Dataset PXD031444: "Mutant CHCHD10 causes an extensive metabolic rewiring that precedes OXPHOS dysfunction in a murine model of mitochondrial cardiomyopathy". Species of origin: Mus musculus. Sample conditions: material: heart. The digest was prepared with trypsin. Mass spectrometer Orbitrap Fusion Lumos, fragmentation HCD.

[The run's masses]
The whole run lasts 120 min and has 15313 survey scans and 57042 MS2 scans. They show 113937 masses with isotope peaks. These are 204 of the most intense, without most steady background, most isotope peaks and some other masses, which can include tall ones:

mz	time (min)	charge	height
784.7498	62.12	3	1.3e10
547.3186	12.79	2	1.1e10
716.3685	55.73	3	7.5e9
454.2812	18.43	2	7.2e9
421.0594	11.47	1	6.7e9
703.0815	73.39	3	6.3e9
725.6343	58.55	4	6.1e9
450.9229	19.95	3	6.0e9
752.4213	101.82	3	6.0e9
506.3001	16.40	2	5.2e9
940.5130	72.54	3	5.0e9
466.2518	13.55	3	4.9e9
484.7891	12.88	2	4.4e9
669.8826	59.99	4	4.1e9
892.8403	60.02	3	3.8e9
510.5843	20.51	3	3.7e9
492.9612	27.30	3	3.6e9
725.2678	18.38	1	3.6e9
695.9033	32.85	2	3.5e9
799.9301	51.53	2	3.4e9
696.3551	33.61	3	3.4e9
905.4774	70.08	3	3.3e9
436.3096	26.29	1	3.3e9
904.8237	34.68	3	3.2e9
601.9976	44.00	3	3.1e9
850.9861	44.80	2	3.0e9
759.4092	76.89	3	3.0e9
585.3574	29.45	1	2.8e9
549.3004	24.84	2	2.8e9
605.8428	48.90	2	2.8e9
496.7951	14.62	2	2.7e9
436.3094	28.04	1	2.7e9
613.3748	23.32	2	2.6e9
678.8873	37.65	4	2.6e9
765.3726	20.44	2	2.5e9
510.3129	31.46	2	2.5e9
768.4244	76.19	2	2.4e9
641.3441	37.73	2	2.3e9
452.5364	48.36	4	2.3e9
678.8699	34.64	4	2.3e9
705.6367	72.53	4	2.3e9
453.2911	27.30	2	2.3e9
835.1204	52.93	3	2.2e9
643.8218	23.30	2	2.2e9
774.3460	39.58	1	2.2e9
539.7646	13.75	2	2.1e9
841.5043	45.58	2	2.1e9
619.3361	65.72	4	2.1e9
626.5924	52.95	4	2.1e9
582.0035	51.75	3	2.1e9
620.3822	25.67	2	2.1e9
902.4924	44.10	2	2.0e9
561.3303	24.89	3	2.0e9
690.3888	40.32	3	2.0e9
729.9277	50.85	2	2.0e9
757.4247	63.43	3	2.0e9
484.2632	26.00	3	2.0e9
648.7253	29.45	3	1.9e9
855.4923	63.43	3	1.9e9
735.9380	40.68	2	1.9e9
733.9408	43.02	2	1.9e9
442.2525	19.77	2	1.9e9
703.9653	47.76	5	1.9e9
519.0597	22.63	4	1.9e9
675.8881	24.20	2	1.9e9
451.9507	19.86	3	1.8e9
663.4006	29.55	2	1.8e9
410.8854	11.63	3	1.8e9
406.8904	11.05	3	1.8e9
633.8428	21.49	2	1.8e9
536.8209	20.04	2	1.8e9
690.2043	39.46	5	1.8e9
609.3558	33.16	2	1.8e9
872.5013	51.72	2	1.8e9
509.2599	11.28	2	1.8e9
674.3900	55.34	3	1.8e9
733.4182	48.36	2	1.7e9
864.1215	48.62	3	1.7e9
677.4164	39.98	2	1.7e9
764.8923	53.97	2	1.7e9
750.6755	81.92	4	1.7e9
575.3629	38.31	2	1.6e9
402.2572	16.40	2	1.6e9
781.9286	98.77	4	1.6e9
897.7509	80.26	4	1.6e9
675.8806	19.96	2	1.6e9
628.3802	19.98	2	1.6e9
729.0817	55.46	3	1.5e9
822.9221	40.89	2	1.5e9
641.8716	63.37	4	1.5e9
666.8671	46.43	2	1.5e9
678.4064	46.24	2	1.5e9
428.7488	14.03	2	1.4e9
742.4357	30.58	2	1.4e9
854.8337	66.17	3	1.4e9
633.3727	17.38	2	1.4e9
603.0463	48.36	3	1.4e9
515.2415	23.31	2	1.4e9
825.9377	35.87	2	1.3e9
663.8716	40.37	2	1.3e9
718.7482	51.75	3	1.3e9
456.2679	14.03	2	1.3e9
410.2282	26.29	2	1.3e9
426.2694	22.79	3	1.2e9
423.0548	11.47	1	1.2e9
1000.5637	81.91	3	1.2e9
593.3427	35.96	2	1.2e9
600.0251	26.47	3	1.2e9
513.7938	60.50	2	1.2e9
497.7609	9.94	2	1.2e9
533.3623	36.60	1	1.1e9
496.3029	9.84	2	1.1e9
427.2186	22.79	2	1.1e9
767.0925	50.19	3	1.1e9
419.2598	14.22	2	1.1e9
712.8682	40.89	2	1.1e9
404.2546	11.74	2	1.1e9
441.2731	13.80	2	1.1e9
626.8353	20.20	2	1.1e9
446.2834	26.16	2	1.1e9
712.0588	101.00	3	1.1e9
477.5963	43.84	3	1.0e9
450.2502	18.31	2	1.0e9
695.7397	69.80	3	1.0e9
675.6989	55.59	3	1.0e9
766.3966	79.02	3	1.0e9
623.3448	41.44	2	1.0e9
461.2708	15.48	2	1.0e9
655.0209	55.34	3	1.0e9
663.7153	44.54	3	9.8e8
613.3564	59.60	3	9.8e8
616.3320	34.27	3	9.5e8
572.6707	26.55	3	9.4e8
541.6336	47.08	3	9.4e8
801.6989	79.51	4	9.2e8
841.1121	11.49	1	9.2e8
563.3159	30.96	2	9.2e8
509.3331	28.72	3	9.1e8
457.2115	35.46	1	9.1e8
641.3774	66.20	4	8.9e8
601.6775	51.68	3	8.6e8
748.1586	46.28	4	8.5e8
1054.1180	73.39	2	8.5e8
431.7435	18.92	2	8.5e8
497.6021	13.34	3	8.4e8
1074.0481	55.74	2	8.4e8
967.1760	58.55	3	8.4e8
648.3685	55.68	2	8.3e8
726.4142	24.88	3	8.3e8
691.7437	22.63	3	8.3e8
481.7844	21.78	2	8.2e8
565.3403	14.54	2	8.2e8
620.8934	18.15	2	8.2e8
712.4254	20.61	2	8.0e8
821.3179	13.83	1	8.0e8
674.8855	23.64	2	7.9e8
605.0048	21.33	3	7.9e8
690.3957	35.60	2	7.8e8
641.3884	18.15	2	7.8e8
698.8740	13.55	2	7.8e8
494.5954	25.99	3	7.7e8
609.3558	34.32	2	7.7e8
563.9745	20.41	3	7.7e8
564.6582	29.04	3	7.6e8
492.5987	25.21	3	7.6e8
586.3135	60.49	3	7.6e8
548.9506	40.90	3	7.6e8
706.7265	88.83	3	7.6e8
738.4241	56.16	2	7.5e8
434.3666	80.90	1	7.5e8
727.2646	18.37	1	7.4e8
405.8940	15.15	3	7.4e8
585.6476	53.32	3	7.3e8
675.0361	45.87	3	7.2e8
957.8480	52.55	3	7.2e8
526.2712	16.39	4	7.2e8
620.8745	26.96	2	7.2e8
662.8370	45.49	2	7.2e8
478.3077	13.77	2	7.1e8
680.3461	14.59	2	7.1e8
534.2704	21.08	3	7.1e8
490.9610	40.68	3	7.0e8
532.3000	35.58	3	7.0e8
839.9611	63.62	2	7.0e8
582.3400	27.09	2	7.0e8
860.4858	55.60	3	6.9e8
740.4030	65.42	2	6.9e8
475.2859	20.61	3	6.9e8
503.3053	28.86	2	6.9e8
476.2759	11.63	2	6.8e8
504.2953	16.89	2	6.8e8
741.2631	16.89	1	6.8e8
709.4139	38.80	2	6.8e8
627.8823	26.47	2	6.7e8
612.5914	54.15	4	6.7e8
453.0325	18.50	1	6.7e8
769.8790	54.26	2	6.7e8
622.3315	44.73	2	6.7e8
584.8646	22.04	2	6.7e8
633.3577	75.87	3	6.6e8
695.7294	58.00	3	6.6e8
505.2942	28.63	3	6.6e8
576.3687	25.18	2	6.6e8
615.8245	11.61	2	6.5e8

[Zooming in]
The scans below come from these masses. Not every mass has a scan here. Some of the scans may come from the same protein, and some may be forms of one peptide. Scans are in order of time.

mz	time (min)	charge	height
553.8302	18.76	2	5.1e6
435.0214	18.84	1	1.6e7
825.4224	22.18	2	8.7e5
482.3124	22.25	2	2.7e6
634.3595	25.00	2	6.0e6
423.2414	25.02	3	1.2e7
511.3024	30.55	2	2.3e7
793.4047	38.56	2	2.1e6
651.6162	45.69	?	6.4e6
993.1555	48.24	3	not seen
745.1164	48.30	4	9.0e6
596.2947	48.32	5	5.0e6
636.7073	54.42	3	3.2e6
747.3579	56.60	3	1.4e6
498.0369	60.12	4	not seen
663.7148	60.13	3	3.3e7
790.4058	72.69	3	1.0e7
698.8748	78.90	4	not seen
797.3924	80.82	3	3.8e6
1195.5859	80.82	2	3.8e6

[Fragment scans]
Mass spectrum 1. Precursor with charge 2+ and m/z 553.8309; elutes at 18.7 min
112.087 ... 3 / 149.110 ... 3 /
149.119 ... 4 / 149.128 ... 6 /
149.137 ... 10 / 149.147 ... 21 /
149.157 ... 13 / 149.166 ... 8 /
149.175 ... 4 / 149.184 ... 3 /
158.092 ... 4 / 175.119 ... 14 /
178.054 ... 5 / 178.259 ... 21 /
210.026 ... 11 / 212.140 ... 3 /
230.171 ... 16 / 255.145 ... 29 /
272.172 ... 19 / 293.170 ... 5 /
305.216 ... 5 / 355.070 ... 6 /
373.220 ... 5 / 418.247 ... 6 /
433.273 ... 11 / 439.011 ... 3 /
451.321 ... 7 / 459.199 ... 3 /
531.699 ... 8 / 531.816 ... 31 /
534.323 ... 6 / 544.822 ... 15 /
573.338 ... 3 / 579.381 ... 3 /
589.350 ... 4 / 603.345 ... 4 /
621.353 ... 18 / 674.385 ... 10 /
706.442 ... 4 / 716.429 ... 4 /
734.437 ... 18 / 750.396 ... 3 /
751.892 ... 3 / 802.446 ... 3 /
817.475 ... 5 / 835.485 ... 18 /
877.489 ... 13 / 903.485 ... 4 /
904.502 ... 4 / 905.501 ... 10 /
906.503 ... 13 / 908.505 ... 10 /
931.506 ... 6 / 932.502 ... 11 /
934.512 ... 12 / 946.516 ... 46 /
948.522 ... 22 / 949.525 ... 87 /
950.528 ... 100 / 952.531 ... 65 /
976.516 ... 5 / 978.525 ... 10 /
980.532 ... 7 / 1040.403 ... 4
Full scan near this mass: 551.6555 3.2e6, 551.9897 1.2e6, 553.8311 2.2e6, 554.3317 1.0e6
Peak labels: 112.087 (R-NH3 immonium), 158.092 (y1-NH3), 175.119 (y1), 255.145 (y2-NH3), 272.172 (y2), 305.216 (tag ion), 373.220 (y3), 433.273 (b1), 534.323 (b2), 544.822 (parent-H2O++), 573.338 (y5), 603.345 (b3-H2O), 621.353 (b3), 674.385 (y6), 706.442 (a4), 716.429 (b4-H2O), 734.437 (b4), 817.475 (b5-H2O), 835.485 (b5)
Suggested sequence: (tmtpro)-QTSLTPR
ID confidence: 99%
Runners-up: none found

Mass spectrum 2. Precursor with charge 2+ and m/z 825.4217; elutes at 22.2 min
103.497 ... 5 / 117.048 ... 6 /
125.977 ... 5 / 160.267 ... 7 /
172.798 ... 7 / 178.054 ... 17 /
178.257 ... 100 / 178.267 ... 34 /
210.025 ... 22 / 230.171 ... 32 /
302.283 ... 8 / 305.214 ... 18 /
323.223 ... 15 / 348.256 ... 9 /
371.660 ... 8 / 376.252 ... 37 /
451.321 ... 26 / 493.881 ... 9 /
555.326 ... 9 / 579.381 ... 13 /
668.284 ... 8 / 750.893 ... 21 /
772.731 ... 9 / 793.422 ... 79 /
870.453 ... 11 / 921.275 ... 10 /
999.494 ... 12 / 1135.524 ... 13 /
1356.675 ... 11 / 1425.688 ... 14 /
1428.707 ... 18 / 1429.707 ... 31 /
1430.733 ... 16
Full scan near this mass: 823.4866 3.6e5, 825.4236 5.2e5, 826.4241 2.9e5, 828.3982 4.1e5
Peak labels: 305.214 (tag ion), 348.256 (a1), 376.252 (b1), 451.321 (y1), 579.381 (y2), 793.422 (parent-CH4SO++), 870.453 (y4), 999.494 (y5), 1135.524 (b7-CH4SO)
Suggested sequence: (tmtpro)-AM(ox)QEC(cam)MQK(tmtpro)
ID confidence: 99%
Runners-up: none found

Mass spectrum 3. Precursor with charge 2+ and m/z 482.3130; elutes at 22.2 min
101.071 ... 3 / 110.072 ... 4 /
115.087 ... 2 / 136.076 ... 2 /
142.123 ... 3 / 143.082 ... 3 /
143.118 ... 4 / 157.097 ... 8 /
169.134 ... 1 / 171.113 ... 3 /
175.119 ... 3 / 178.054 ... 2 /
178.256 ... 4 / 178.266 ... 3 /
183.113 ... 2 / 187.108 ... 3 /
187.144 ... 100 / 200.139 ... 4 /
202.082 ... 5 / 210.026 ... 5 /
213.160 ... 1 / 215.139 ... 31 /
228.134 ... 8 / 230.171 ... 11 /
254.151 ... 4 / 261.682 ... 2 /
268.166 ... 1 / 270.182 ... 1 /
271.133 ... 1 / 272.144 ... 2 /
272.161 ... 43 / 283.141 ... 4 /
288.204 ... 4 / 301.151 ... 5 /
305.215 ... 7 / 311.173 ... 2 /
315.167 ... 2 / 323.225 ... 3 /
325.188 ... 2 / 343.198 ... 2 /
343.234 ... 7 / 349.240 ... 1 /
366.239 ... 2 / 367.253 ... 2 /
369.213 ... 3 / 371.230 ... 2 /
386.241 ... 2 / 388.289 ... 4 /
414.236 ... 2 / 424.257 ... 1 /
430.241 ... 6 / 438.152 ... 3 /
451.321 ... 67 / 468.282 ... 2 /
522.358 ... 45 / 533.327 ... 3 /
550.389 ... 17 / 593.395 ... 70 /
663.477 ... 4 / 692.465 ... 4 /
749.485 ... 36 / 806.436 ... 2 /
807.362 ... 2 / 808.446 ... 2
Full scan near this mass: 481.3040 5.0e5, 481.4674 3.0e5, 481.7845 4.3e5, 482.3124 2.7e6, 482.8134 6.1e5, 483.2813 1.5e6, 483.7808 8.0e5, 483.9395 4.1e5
Peak labels: 115.087 (int(AA-CO)), 143.082 (int(AA)), 143.118 (int(IG-CO)), 157.097 (int(GV)), 171.113 (int(IG)), 187.144 (a2), 215.139 (b2), 228.134 (int(GVA)), 254.151 (b3-H2O), 270.182 (int(IGV)), 272.161 (b3), 305.215 (tag ion), 343.234 (a4), 371.230 (b4), 424.257 (b5-H2O), 451.321 (y1), 522.358 (y2), 593.395 (y3), 692.465 (y4), 749.485 (y5)
Suggested sequence: TIGVAAK(tmtpro)
ID confidence: 95%
Runners-up: none found

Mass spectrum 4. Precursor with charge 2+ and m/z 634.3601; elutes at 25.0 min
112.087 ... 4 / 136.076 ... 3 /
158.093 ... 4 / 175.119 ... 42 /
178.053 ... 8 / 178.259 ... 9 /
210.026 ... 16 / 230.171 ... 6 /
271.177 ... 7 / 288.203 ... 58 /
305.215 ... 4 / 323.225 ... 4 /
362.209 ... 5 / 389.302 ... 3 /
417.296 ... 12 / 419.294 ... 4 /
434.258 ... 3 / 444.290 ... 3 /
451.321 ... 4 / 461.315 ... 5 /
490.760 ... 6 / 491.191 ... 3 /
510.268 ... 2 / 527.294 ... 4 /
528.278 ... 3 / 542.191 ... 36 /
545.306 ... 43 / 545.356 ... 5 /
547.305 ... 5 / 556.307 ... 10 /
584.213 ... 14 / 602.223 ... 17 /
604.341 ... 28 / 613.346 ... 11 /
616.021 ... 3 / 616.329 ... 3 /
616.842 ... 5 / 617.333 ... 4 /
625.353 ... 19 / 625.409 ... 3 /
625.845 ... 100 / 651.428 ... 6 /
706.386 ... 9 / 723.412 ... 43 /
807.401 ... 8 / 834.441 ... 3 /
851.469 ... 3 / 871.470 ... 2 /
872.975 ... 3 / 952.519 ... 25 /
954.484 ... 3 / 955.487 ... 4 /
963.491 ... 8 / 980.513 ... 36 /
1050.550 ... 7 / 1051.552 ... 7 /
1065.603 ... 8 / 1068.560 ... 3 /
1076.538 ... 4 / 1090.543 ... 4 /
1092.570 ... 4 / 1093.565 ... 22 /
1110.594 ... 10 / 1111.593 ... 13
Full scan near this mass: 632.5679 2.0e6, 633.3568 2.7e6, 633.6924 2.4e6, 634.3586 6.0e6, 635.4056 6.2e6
Peak labels: 112.087 (R-NH3 immonium), 158.093 (y1-NH3), 175.119 (y1), 271.177 (y2-NH3), 288.203 (y2), 305.215 (tag ion), 461.315 (b1), 490.760 (b5++), 527.294 (y4-H2O), 528.278 (y4-NH3), 545.306 (y4), 547.305 (b6++), 625.353 (parent-H2O++), 625.845 (parent-NH3++), 706.386 (b3-NH3), 723.412 (b3), 807.401 (y6), 834.441 (b4-NH3), 851.469 (b4), 952.519 (a5), 963.491 (b5-NH3), 980.513 (b5)
Suggested sequence: (tmtpro)-RFDQELR
ID confidence: 98%
Runners-up: none found

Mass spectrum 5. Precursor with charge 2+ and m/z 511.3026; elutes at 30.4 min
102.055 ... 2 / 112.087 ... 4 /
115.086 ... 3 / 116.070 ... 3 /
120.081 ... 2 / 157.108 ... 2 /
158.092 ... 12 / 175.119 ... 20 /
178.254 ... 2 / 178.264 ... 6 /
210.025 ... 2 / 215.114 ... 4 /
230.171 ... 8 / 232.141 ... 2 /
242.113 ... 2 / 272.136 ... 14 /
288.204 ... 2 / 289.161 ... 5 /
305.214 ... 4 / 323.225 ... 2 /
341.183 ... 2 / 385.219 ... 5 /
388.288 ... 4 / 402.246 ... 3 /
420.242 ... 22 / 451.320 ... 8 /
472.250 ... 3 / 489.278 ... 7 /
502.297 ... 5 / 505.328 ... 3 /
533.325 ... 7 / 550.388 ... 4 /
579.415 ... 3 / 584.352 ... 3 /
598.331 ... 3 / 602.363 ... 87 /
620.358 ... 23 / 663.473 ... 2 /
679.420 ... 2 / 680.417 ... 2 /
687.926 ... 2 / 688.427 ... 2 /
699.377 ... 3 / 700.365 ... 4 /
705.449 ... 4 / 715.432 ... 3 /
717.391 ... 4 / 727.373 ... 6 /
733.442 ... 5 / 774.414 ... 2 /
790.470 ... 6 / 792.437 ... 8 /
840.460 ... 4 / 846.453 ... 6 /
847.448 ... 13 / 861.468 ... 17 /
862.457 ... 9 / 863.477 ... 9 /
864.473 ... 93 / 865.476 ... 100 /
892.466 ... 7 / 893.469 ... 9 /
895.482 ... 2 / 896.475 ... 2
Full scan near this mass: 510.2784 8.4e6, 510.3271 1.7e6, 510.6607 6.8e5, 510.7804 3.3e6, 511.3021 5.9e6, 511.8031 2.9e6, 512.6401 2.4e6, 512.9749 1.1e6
Peak labels: 112.087 (R-NH3 immonium), 157.108 (y1-H2O), 158.092 (y1-NH3), 175.119 (y1), 215.114 (y2-NH3), 232.141 (y2), 272.136 (y3-NH3), 289.161 (y3), 305.214 (tag ion), 385.219 (y4-NH3), 402.246 (y4), 420.242 (b1), 472.250 (y5-NH3), 489.278 (y5), 502.297 (parent-H2O++), 505.328 (a2), 533.325 (b2), 584.352 (y6-H2O), 602.363 (y6), 620.358 (b3), 705.449 (a4), 715.432 (b4-H2O), 733.442 (b4), 790.470 (b5)
Suggested sequence: (tmtpro)-DISIGGR
ID confidence: 99%
Runners-up: none found

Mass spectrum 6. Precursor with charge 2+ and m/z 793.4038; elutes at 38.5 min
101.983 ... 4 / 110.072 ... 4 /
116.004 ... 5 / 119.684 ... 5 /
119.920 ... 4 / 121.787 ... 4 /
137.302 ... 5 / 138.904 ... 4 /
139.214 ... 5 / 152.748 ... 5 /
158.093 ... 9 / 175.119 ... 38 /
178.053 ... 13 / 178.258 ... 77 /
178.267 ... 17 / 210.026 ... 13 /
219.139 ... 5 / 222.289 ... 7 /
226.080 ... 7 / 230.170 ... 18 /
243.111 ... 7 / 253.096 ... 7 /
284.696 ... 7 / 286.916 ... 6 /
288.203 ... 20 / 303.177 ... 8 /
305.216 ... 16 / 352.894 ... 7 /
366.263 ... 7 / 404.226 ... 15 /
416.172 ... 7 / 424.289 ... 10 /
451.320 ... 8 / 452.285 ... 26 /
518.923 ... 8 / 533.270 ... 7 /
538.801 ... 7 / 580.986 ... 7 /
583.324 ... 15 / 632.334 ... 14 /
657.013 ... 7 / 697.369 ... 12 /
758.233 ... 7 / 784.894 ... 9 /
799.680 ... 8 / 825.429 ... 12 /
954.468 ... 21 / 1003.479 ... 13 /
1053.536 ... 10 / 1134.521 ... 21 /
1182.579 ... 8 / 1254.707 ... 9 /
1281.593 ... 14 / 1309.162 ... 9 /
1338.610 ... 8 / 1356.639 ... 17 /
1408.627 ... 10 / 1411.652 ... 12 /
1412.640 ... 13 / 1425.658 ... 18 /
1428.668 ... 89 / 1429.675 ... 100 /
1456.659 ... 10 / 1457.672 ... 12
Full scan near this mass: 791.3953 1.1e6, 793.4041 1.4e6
Peak labels: 158.093 (y1-NH3), 175.119 (y1), 303.177 (y2), 305.216 (tag ion), 404.226 (y3), 424.289 (a1), 452.285 (b1), 533.270 (y4), 583.324 (b2), 632.334 (y5), 697.369 (b3), 784.894 (parent-NH3++), 825.429 (b4), 954.468 (b5), 1003.479 (y8), 1053.536 (b6), 1134.521 (y9), 1182.579 (b7)
Suggested sequence: (tmtpro)-FMNQEVETQR
ID confidence: 99%
Runners-up: none found

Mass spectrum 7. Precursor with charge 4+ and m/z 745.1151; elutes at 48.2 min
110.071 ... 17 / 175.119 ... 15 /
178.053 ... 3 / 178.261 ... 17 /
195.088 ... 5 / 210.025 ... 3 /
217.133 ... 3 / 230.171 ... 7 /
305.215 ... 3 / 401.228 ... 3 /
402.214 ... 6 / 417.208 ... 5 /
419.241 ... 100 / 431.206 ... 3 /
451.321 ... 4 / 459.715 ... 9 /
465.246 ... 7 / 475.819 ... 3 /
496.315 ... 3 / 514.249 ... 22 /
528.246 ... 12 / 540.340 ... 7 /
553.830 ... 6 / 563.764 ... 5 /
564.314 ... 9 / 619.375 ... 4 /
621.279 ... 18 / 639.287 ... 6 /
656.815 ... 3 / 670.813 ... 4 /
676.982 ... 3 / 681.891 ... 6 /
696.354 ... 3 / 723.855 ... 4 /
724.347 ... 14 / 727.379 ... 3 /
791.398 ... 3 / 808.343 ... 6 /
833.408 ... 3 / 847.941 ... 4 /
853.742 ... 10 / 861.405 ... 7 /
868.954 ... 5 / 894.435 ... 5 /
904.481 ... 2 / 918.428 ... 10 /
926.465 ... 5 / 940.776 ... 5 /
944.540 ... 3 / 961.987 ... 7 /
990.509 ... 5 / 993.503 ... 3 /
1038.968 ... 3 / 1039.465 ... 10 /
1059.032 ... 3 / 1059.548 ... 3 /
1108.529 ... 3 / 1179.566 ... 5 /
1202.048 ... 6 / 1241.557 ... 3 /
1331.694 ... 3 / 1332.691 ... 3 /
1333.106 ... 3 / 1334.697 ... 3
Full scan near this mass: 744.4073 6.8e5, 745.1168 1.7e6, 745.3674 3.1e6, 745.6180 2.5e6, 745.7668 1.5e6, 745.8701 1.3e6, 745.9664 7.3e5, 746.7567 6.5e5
Peak labels: 110.071 (H immonium), 175.119 (y1), 195.088 (int(HG)), 305.215 (tag ion), 401.228 (y3-H2O), 402.214 (y3-NH3), 419.241 (y3), 431.206 (b4++), 459.715 (b5++), 465.246 (b1), 528.246 (b6++), 563.764 (b7++), 564.314 (b2), 619.375 (int(DAK(tmtpro))), 621.279 (b8++), 670.813 (b9++), 681.891 (y9++), 696.354 (a3), 724.347 (b3), 727.379 (y6-NH3), 808.343 (b11++), 833.408 (a4), 853.742 (b17+++), 861.405 (b4), 868.954 (y12++), 918.428 (b5), 926.465 (y13++), 961.987 (y14++), 1059.032 (y16++), 1241.557 (b8)
Suggested sequence: (tmtpro)-C(cam)VC(cam)HGHADVC(cam)DAK(tmtpro)DPLDPFR
ID confidence: 99%
Runners-up: none found

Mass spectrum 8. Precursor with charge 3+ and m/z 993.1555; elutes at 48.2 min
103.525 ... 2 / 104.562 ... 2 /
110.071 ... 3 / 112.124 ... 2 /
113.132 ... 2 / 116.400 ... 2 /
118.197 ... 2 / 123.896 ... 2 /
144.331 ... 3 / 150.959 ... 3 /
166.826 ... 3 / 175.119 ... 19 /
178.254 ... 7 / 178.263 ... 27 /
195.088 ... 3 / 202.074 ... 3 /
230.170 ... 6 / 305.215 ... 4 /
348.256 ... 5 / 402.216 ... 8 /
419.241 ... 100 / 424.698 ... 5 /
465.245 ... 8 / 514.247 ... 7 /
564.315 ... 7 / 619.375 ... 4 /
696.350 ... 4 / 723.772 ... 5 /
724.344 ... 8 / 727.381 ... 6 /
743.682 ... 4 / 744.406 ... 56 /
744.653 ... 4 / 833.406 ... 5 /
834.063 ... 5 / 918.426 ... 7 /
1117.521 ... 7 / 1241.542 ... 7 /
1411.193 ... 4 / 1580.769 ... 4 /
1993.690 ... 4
Same neutral mass as scan 7, at another charge and at about the same time. Recurring here: scan 7's b1, b2, b3, b5, b8, y1 and y3.
Peak labels: 110.071 (H immonium), 175.119 (y1), 195.088 (int(HG)), 305.215 (tag ion), 402.216 (y3-NH3), 419.241 (y3), 465.245 (b1), 564.315 (b2), 619.375 (int(DAK(tmtpro))), 696.350 (a3), 724.344 (b3), 727.381 (y6-NH3), 744.406 (y6), 918.426 (b5), 1117.521 (b14++), 1241.542 (b8)
Suggested sequence: (tmtpro)-C(cam)VC(cam)HGHADVC(cam)DAK(tmtpro)DPLDPFR
ID confidence: 90%
Runners-up: none found

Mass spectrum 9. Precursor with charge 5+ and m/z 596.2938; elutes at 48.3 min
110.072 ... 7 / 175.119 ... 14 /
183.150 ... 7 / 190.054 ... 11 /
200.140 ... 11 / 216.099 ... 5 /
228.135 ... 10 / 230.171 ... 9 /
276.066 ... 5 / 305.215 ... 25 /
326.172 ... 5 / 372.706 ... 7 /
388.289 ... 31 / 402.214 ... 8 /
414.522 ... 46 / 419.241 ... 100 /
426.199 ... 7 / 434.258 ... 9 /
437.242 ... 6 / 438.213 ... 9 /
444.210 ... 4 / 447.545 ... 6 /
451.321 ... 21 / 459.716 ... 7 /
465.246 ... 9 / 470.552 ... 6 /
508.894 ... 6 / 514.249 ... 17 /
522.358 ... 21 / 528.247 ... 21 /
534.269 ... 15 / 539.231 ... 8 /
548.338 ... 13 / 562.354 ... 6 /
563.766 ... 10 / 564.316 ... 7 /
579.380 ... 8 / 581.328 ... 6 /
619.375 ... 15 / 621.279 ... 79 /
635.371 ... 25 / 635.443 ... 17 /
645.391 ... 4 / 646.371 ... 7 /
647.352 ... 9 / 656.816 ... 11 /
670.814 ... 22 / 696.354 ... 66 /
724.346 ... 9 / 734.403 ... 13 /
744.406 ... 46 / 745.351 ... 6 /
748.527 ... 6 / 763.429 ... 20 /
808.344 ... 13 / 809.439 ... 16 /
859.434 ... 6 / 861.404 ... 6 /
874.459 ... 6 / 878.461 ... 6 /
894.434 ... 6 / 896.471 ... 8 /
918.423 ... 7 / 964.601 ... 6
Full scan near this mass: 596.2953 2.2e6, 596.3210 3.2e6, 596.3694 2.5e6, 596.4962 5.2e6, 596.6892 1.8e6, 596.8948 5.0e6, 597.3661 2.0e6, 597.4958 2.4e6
Same neutral mass as scan 7, in a different charge state and at about the same time. The peaks in common include scan 7's b5++, b6++, b7++, b8++, b9++, b11++, y1 and y3.
Peak labels: 110.072 (H immonium), 175.119 (y1), 276.066 (int(C(cam)D)), 305.215 (tag ion), 326.172 (int(DPL)), 372.706 (y6++), 402.214 (y3-NH3), 414.522 (b8+++), 419.241 (y3), 447.545 (b9+++), 459.716 (b5++), 465.246 (b1), 528.247 (b6++), 534.269 (y4), 539.231 (b11+++), 548.338 (int(K(tmtpro)D)), 563.766 (b7++), 564.316 (b2), 619.375 (int(DAK(tmtpro))), 621.279 (b8++), 645.391 (int(K(tmtpro)DP)), 646.371 (y8++), 647.352 (y5), 670.814 (b9++), 696.354 (a3), 724.346 (b3), 734.403 (int(DAK(tmtpro)D)), 744.406 (y6), 745.351 (b14+++), 808.344 (b11++), 859.434 (y7), 861.404 (b4), 918.423 (b5)
Suggested sequence: (tmtpro)-C(cam)VC(cam)HGHADVC(cam)DAK(tmtpro)DPLDPFR
ID confidence: 99%
Runners-up: none found

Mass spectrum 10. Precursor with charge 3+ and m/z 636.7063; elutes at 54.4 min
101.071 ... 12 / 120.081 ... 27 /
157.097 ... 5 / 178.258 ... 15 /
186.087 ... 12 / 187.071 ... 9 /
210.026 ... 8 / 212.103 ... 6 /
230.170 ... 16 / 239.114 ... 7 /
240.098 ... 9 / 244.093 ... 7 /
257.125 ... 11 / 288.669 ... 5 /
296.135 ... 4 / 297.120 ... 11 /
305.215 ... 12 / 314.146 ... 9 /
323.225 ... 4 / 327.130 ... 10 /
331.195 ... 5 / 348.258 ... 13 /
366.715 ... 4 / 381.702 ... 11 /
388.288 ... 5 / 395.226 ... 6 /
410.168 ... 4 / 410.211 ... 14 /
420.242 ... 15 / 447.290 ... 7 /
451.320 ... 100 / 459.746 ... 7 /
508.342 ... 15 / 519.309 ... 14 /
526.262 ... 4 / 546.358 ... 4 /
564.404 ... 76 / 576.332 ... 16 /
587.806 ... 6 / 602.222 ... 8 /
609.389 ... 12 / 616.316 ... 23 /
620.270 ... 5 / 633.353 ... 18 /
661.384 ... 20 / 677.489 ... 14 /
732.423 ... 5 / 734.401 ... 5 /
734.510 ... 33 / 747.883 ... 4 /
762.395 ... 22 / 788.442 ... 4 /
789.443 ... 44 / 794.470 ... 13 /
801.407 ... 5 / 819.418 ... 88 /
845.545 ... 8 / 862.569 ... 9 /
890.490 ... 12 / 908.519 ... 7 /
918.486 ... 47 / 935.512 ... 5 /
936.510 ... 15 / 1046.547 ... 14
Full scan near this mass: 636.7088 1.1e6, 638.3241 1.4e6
Peak labels: 101.071 (Q immonium), 157.097 (int(VG)), 186.087 (int(QG)), 187.071 (int(GE)), 244.093 (int(GGE)), 257.125 (int(QQ)), 305.215 (tag ion), 314.146 (int(QQG)), 420.242 (b1), 451.320 (y1), 519.309 (b2), 564.404 (y2), 576.332 (b3), 633.353 (b4), 677.489 (y3), 734.401 (a5), 734.510 (y4), 762.395 (b5), 801.407 (b6-H2O), 819.418 (b6), 845.545 (y5-NH3), 862.569 (y5), 890.490 (a7), 918.486 (b7), 1046.547 (b8)
Suggested sequence: (tmtpro)-DVGGEGVQQGLLK(tmtpro)
ID confidence: 99%
Runners-up: none found

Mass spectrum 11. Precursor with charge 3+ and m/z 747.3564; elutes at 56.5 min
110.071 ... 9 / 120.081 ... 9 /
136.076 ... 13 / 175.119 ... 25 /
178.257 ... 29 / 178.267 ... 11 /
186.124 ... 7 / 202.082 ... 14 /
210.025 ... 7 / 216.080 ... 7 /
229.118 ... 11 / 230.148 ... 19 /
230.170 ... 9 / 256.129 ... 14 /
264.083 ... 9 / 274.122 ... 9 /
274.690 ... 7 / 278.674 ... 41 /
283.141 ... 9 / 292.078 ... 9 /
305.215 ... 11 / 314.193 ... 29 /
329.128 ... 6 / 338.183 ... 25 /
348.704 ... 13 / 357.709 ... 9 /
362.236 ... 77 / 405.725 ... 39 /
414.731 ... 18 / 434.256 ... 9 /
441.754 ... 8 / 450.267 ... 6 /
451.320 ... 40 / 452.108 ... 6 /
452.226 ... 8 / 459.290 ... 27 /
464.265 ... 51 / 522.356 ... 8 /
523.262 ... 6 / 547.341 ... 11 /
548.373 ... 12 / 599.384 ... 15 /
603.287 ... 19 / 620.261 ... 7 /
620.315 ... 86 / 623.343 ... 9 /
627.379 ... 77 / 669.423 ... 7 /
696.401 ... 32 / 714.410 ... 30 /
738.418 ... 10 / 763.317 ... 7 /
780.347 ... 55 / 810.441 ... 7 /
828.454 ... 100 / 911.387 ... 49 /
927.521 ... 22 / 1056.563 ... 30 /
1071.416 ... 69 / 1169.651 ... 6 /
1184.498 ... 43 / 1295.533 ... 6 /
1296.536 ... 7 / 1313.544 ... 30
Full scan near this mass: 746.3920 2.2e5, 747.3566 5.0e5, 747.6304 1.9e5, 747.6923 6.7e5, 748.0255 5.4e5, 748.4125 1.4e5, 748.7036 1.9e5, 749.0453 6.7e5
Peak labels: 136.076 (Y immonium), 175.119 (y1), 202.082 (int(SN)), 229.118 (int(VE)), 256.129 (int(PAS)), 264.083 (int(C(cam)M-CO)), 274.122 (int(LC(cam))), 283.141 (int(PAN)), 292.078 (int(C(cam)M)), 305.215 (tag ion), 329.128 (int(C(cam)PA)), 338.183 (y2), 362.236 (b1), 452.108 (int(C(cam)MC(cam))), 452.226 (y3), 459.290 (b2), 523.262 (y4), 599.384 (a4), 603.287 (y5-NH3), 620.315 (y5), 627.379 (b4), 696.401 (b5-H2O), 714.410 (b5), 763.317 (y6-NH3), 780.347 (y6), 810.441 (b6-H2O), 828.454 (b6), 911.387 (y7), 927.521 (b7), 1056.563 (b8), 1071.416 (y8), 1169.651 (b9), 1184.498 (y9), 1295.533 (y10-H2O), 1296.536 (y10-H2O isotope), 1313.544 (y10)
Suggested sequence: (tmtpro)-GPPASNVELC(cam)MC(cam)PANYR
ID confidence: 99%
Runners-up: none found

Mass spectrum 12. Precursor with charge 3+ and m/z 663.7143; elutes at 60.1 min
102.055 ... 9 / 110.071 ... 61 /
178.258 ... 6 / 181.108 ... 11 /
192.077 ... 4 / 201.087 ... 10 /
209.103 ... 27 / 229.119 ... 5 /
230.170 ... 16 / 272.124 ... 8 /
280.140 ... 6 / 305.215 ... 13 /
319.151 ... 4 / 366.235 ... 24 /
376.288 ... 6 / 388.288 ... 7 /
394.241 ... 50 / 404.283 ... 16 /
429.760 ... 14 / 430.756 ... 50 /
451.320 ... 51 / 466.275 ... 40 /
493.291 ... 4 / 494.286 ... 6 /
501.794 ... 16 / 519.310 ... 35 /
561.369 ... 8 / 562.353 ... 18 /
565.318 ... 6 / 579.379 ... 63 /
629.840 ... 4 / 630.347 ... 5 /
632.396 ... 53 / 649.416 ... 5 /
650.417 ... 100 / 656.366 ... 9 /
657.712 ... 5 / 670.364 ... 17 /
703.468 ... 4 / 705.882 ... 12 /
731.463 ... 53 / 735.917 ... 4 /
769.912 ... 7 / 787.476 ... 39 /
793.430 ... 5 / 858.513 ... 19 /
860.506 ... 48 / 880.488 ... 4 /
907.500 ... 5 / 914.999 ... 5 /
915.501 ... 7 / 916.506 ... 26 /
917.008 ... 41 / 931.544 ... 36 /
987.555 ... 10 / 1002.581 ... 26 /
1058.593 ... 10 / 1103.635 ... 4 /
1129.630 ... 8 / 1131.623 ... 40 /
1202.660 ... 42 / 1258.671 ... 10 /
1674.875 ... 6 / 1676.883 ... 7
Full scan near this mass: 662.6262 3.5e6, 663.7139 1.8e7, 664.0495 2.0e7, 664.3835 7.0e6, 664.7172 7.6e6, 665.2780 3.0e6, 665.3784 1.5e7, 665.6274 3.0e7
Peak labels: 102.055 (E immonium), 110.071 (H immonium), 181.108 (int(AH-CO)), 201.087 (int(EA)), 209.103 (int(AH)), 229.119 (int(DL)), 272.124 (int(EAA)), 280.140 (int(AHA)), 305.215 (tag ion), 376.288 (a1), 394.241 (y4++), 404.283 (b1), 429.760 (y5++), 451.320 (y1), 494.286 (y6++), 519.310 (b2), 561.369 (y2-H2O), 562.353 (y2-NH3), 565.318 (y8++), 579.379 (y2), 629.840 (y9++), 630.347 (y9++ isotope), 632.396 (b3), 650.417 (y3), 657.712 (parent-H2O+++), 670.364 (b10++), 703.468 (a4), 705.882 (b11++), 731.463 (b4), 735.917 (y11++), 769.912 (b12++), 787.476 (y4), 793.430 (y12++), 858.513 (y5), 860.506 (b5), 931.544 (b6), 987.555 (y6), 1002.581 (b7), 1058.593 (y7), 1103.635 (a8), 1129.630 (y8), 1131.623 (b8), 1202.660 (b9), 1258.671 (y9)
Suggested sequence: (tmtpro)-VDLVEAAEAHAQK(tmtpro)
ID confidence: 99%
Runners-up: none found

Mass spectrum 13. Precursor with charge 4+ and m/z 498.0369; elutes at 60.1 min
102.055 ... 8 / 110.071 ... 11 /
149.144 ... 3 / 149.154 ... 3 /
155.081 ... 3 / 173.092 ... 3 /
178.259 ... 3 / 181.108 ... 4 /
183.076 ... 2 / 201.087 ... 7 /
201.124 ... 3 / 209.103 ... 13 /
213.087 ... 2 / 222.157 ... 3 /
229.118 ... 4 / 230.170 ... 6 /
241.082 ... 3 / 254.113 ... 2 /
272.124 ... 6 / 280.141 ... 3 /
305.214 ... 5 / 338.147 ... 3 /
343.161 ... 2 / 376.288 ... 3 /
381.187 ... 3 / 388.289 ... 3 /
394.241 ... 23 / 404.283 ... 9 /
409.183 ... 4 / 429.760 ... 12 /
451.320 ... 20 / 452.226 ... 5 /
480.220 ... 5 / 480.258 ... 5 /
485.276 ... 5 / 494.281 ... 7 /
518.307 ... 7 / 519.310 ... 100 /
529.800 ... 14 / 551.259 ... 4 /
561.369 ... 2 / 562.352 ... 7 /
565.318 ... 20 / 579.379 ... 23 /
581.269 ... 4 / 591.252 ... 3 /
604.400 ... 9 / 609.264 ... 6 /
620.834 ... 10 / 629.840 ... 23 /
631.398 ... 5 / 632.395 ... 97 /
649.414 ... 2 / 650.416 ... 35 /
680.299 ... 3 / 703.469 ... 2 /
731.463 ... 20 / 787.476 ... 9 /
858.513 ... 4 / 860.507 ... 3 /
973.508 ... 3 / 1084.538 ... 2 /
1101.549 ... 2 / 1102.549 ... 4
The same neutral mass as scan 12, at another charge and at about the same time. The peaks in common include scan 12's y3, y4, y4++, y5, y5++, y6++, y8++ and y9++.
Peak labels: 102.055 (E immonium), 110.071 (H immonium), 173.092 (int(EA-CO)), 181.108 (int(AH-CO)), 183.076 (int(EA-H2O)), 201.087 (int(EA)), 201.124 (int(DL-CO)), 209.103 (int(AH)), 229.118 (int(DL)), 254.113 (int(EAA-H2O)), 272.124 (int(EAA)), 280.141 (int(AHA)), 305.214 (tag ion), 338.147 (int(EAH)), 343.161 (int(AAEA)), 376.288 (a1), 394.241 (y4++), 404.283 (b1), 409.183 (int(AEAH)), 429.760 (y5++), 451.320 (y1), 485.276 (y6-H2O++), 494.281 (y6++), 519.310 (b2), 529.800 (y7++), 561.369 (y2-H2O), 562.352 (y2-NH3), 565.318 (y8++), 579.379 (y2), 604.400 (a3), 620.834 (y9-H2O++), 629.840 (y9++), 632.395 (b3), 650.416 (y3), 703.469 (a4), 731.463 (b4), 787.476 (y4), 858.513 (y5), 860.507 (b5)
Suggested sequence: (tmtpro)-VDLVEAAEAHAQK(tmtpro)
ID confidence: 99%
Runners-up: none found

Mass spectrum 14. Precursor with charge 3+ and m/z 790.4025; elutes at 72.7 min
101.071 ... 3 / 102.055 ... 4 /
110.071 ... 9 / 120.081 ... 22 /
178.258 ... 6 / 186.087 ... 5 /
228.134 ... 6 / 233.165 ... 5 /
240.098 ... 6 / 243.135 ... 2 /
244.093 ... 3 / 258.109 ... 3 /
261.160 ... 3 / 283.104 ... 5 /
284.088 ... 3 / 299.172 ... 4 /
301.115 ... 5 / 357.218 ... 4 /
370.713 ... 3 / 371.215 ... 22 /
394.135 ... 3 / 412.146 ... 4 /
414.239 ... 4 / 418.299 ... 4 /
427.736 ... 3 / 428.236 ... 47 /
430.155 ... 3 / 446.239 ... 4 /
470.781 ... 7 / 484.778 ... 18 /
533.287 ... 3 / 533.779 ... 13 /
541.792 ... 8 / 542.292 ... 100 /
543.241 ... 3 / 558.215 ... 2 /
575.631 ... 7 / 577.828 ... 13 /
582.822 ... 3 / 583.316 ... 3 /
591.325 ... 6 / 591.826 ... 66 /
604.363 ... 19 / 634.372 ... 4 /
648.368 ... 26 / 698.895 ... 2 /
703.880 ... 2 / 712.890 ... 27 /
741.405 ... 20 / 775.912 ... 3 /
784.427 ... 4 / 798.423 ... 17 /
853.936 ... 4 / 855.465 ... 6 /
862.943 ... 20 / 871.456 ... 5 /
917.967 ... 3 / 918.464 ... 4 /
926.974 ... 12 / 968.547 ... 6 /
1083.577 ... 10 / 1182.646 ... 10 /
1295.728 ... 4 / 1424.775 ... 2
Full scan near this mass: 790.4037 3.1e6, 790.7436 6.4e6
Peak labels: 101.071 (Q immonium), 102.055 (E immonium), 110.071 (H immonium), 741.405 (b4), 798.423 (b5), 855.465 (b6), 918.464 (b14++)
Suggested sequence: (tmtpro)-VSSYGGTLHYELHSETQR with an M+1 precursor
ID confidence: 25%
Runners-up: other [75%]

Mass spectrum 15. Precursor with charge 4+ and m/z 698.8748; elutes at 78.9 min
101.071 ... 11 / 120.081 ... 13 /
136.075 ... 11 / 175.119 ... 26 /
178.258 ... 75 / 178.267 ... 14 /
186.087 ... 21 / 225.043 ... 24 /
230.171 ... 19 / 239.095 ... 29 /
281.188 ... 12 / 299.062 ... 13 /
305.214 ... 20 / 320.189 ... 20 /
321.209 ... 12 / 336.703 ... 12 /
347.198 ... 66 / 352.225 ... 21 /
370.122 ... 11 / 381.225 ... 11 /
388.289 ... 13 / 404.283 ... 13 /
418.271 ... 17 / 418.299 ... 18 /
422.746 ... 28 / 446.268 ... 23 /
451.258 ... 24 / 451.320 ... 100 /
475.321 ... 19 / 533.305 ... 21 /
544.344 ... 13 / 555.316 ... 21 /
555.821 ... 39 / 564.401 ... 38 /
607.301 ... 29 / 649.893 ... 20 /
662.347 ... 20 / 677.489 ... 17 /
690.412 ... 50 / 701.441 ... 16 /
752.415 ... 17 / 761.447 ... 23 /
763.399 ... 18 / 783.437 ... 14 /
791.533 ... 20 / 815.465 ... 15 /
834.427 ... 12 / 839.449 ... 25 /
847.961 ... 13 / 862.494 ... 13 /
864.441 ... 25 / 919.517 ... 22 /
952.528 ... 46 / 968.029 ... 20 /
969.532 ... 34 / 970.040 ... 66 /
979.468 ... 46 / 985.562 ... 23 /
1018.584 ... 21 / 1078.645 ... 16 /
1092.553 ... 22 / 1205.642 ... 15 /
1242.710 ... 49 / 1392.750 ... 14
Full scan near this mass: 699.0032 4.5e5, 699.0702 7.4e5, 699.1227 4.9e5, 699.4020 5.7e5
Peak labels: 101.071 (Q immonium), 175.119 (y1), 305.214 (tag ion), 418.299 (b1), 446.268 (y4), 475.321 (b2), 533.305 (y5), 544.344 (b3-H2O), 662.347 (y6), 690.412 (b4), 761.447 (b5), 763.399 (y7), 862.494 (b6), 864.441 (y8), 919.517 (b7), 979.468 (y9), 1018.584 (b8), 1092.553 (y10), 1205.642 (y11)
Suggested sequence: (tmtpro)-LGSQATGVQGQAGQLLDTTESTLGR
ID confidence: 99%
Runners-up: none found

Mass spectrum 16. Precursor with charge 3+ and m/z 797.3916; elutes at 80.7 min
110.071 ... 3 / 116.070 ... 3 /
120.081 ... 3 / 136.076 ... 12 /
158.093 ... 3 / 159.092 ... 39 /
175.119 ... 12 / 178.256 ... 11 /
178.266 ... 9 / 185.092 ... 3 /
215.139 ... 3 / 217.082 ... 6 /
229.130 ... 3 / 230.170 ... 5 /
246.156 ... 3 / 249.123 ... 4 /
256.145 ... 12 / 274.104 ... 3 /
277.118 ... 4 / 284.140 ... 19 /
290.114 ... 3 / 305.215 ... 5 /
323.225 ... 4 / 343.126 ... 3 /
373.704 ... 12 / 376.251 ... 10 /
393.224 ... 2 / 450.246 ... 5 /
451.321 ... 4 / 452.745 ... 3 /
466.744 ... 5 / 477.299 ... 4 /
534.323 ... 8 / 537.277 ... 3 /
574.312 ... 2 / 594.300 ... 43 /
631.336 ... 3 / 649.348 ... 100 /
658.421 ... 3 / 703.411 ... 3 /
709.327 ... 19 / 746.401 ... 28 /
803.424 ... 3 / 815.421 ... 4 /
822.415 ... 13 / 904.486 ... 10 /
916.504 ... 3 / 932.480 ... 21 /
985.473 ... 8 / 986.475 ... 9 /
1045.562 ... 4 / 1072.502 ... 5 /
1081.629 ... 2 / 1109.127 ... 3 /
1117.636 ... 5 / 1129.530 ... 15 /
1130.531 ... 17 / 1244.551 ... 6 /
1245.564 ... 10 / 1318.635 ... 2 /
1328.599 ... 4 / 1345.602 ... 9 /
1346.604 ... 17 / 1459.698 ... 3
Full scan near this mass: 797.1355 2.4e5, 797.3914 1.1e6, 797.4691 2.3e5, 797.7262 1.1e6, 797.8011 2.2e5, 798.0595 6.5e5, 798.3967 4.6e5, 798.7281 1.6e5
Peak labels: 120.081 (F immonium), 136.076 (Y immonium), 158.093 (y1-NH3), 159.092 (W immonium), 175.119 (y1), 215.139 (int(LT)), 217.082 (int(TD)), 229.130 (y2-NH3), 246.156 (y2), 256.145 (int(PW-CO)), 274.104 (int(TGD)), 284.140 (int(PW)), 305.215 (tag ion), 376.251 (b1), 393.224 (y3), 450.246 (y4), 477.299 (b2), 534.323 (b3), 537.277 (y5), 594.300 (y6), 631.336 (b4-H2O), 649.348 (b4), 709.327 (y7), 746.401 (b5), 822.415 (y8), 904.486 (a6), 932.480 (b6), 985.473 (y9), 986.475 (y9 isotope), 1045.562 (b7), 1072.502 (y10), 1129.530 (y11), 1130.531 (y11 isotope), 1244.551 (y12), 1345.602 (y13)
Suggested sequence: (tmtpro)-ATGDPWLTDGSYLDGSGFAR
ID confidence: 99%
Runners-up: none found

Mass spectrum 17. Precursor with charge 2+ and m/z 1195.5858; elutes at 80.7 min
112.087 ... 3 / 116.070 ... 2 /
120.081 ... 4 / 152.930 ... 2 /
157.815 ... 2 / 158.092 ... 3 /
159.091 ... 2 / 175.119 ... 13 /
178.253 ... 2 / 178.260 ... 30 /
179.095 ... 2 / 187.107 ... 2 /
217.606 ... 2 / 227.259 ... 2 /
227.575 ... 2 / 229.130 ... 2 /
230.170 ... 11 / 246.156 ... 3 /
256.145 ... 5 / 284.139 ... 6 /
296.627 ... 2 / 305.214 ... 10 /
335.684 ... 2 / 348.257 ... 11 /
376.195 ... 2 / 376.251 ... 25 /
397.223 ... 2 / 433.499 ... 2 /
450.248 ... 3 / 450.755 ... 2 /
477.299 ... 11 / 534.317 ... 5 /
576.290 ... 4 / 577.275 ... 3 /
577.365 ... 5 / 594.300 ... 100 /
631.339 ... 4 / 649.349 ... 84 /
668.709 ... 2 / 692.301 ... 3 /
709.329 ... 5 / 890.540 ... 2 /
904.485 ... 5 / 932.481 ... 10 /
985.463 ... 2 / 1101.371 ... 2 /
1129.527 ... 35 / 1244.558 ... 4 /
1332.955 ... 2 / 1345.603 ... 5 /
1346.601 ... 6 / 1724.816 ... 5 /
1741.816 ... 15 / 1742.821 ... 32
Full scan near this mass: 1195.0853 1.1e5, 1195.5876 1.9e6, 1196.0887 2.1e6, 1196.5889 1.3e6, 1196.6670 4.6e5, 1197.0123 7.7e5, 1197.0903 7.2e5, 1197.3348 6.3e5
The same neutral mass as scan 16, at another charge and at about the same time. Shared peaks include that scan's y1, y2, y4, y6, y7, y11, y12 and y13.
Peak labels: 112.087 (R-NH3 immonium), 120.081 (F immonium), 158.092 (y1-NH3), 159.091 (W immonium), 175.119 (y1), 229.130 (y2-NH3), 246.156 (y2), 256.145 (int(PW-CO)), 284.139 (int(PW)), 305.214 (tag ion), 348.257 (a1), 376.195 (y3-NH3), 376.251 (b1), 397.223 (int(PWL)), 450.248 (y4), 477.299 (b2), 534.317 (b3), 576.290 (y6-H2O), 577.275 (y6-NH3), 594.300 (y6), 631.339 (b4-H2O), 649.349 (b4), 692.301 (y7-NH3), 709.329 (y7), 904.485 (a6), 932.481 (b6), 1129.527 (y11), 1244.558 (y12), 1345.603 (y13), 1346.601 (y13 isotope), 1741.816 (y16)
Suggested sequence: (tmtpro)-ATGDPWLTDGSYLDGSGFAR
ID confidence: 99%
Runners-up: none found

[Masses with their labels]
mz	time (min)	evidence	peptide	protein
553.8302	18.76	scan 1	(tmtpro)-QTSLTPR	Clpx
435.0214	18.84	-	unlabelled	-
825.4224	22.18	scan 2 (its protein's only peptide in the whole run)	(tmtpro)-AM(ox)QEC(cam)MQK(tmtpro)	Chchd4 (rests on one peptide)
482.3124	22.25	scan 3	TIGVAAK(tmtpro)	Hsph1
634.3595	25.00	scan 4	(tmtpro)-RFDQELR	Lama5
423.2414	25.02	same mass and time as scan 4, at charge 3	(tmtpro)-RFDQELR	Lama5
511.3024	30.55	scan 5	(tmtpro)-DISIGGR	Lama5
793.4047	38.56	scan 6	(tmtpro)-FMNQEVETQR	Lama5
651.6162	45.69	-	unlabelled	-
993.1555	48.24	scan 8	(tmtpro)-C(cam)VC(cam)HGHADVC(cam)DAK(tmtpro)DPLDPFR	Lama5
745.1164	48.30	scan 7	(tmtpro)-C(cam)VC(cam)HGHADVC(cam)DAK(tmtpro)DPLDPFR	Lama5
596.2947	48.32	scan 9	(tmtpro)-C(cam)VC(cam)HGHADVC(cam)DAK(tmtpro)DPLDPFR	Lama5
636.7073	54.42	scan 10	(tmtpro)-DVGGEGVQQGLLK(tmtpro)	Clpx
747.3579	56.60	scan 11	(tmtpro)-GPPASNVELC(cam)MC(cam)PANYR	Lama5
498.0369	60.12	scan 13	(tmtpro)-VDLVEAAEAHAQK(tmtpro)	Lama5
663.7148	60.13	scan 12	(tmtpro)-VDLVEAAEAHAQK(tmtpro)	Lama5
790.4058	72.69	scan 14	(tmtpro)-VSSYGGTLHYELHSETQR with an M+1 precursor (only a guess)	Lama5, if the peptide is right
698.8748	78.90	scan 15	(tmtpro)-LGSQATGVQGQAGQLLDTTESTLGR	Lama5
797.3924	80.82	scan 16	(tmtpro)-ATGDPWLTDGSYLDGSGFAR	Lama5
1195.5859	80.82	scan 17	(tmtpro)-ATGDPWLTDGSYLDGSGFAR	Lama5

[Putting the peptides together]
- Scans 1 and 10: 2 peptides of ATP-dependent clpX-like chaperone, mitochondrial (Clpx, Q9JHS4). These scans cover residues 219-225 and 375-387 of its 634 residues.
- Scans 4, 5, 6, 7, 8, 9, 11, 12, 13, 15, 16 and 17: 8 peptides of Laminin subunit alpha-5 (Lama5, Q61001). These scans cover residues 298-324, 1823-1839, 2252-2276, 2484-2496, 2938-2957, 2969-2975 and 3189-3198 of its 3718 residues. Scan 14 may belong here too.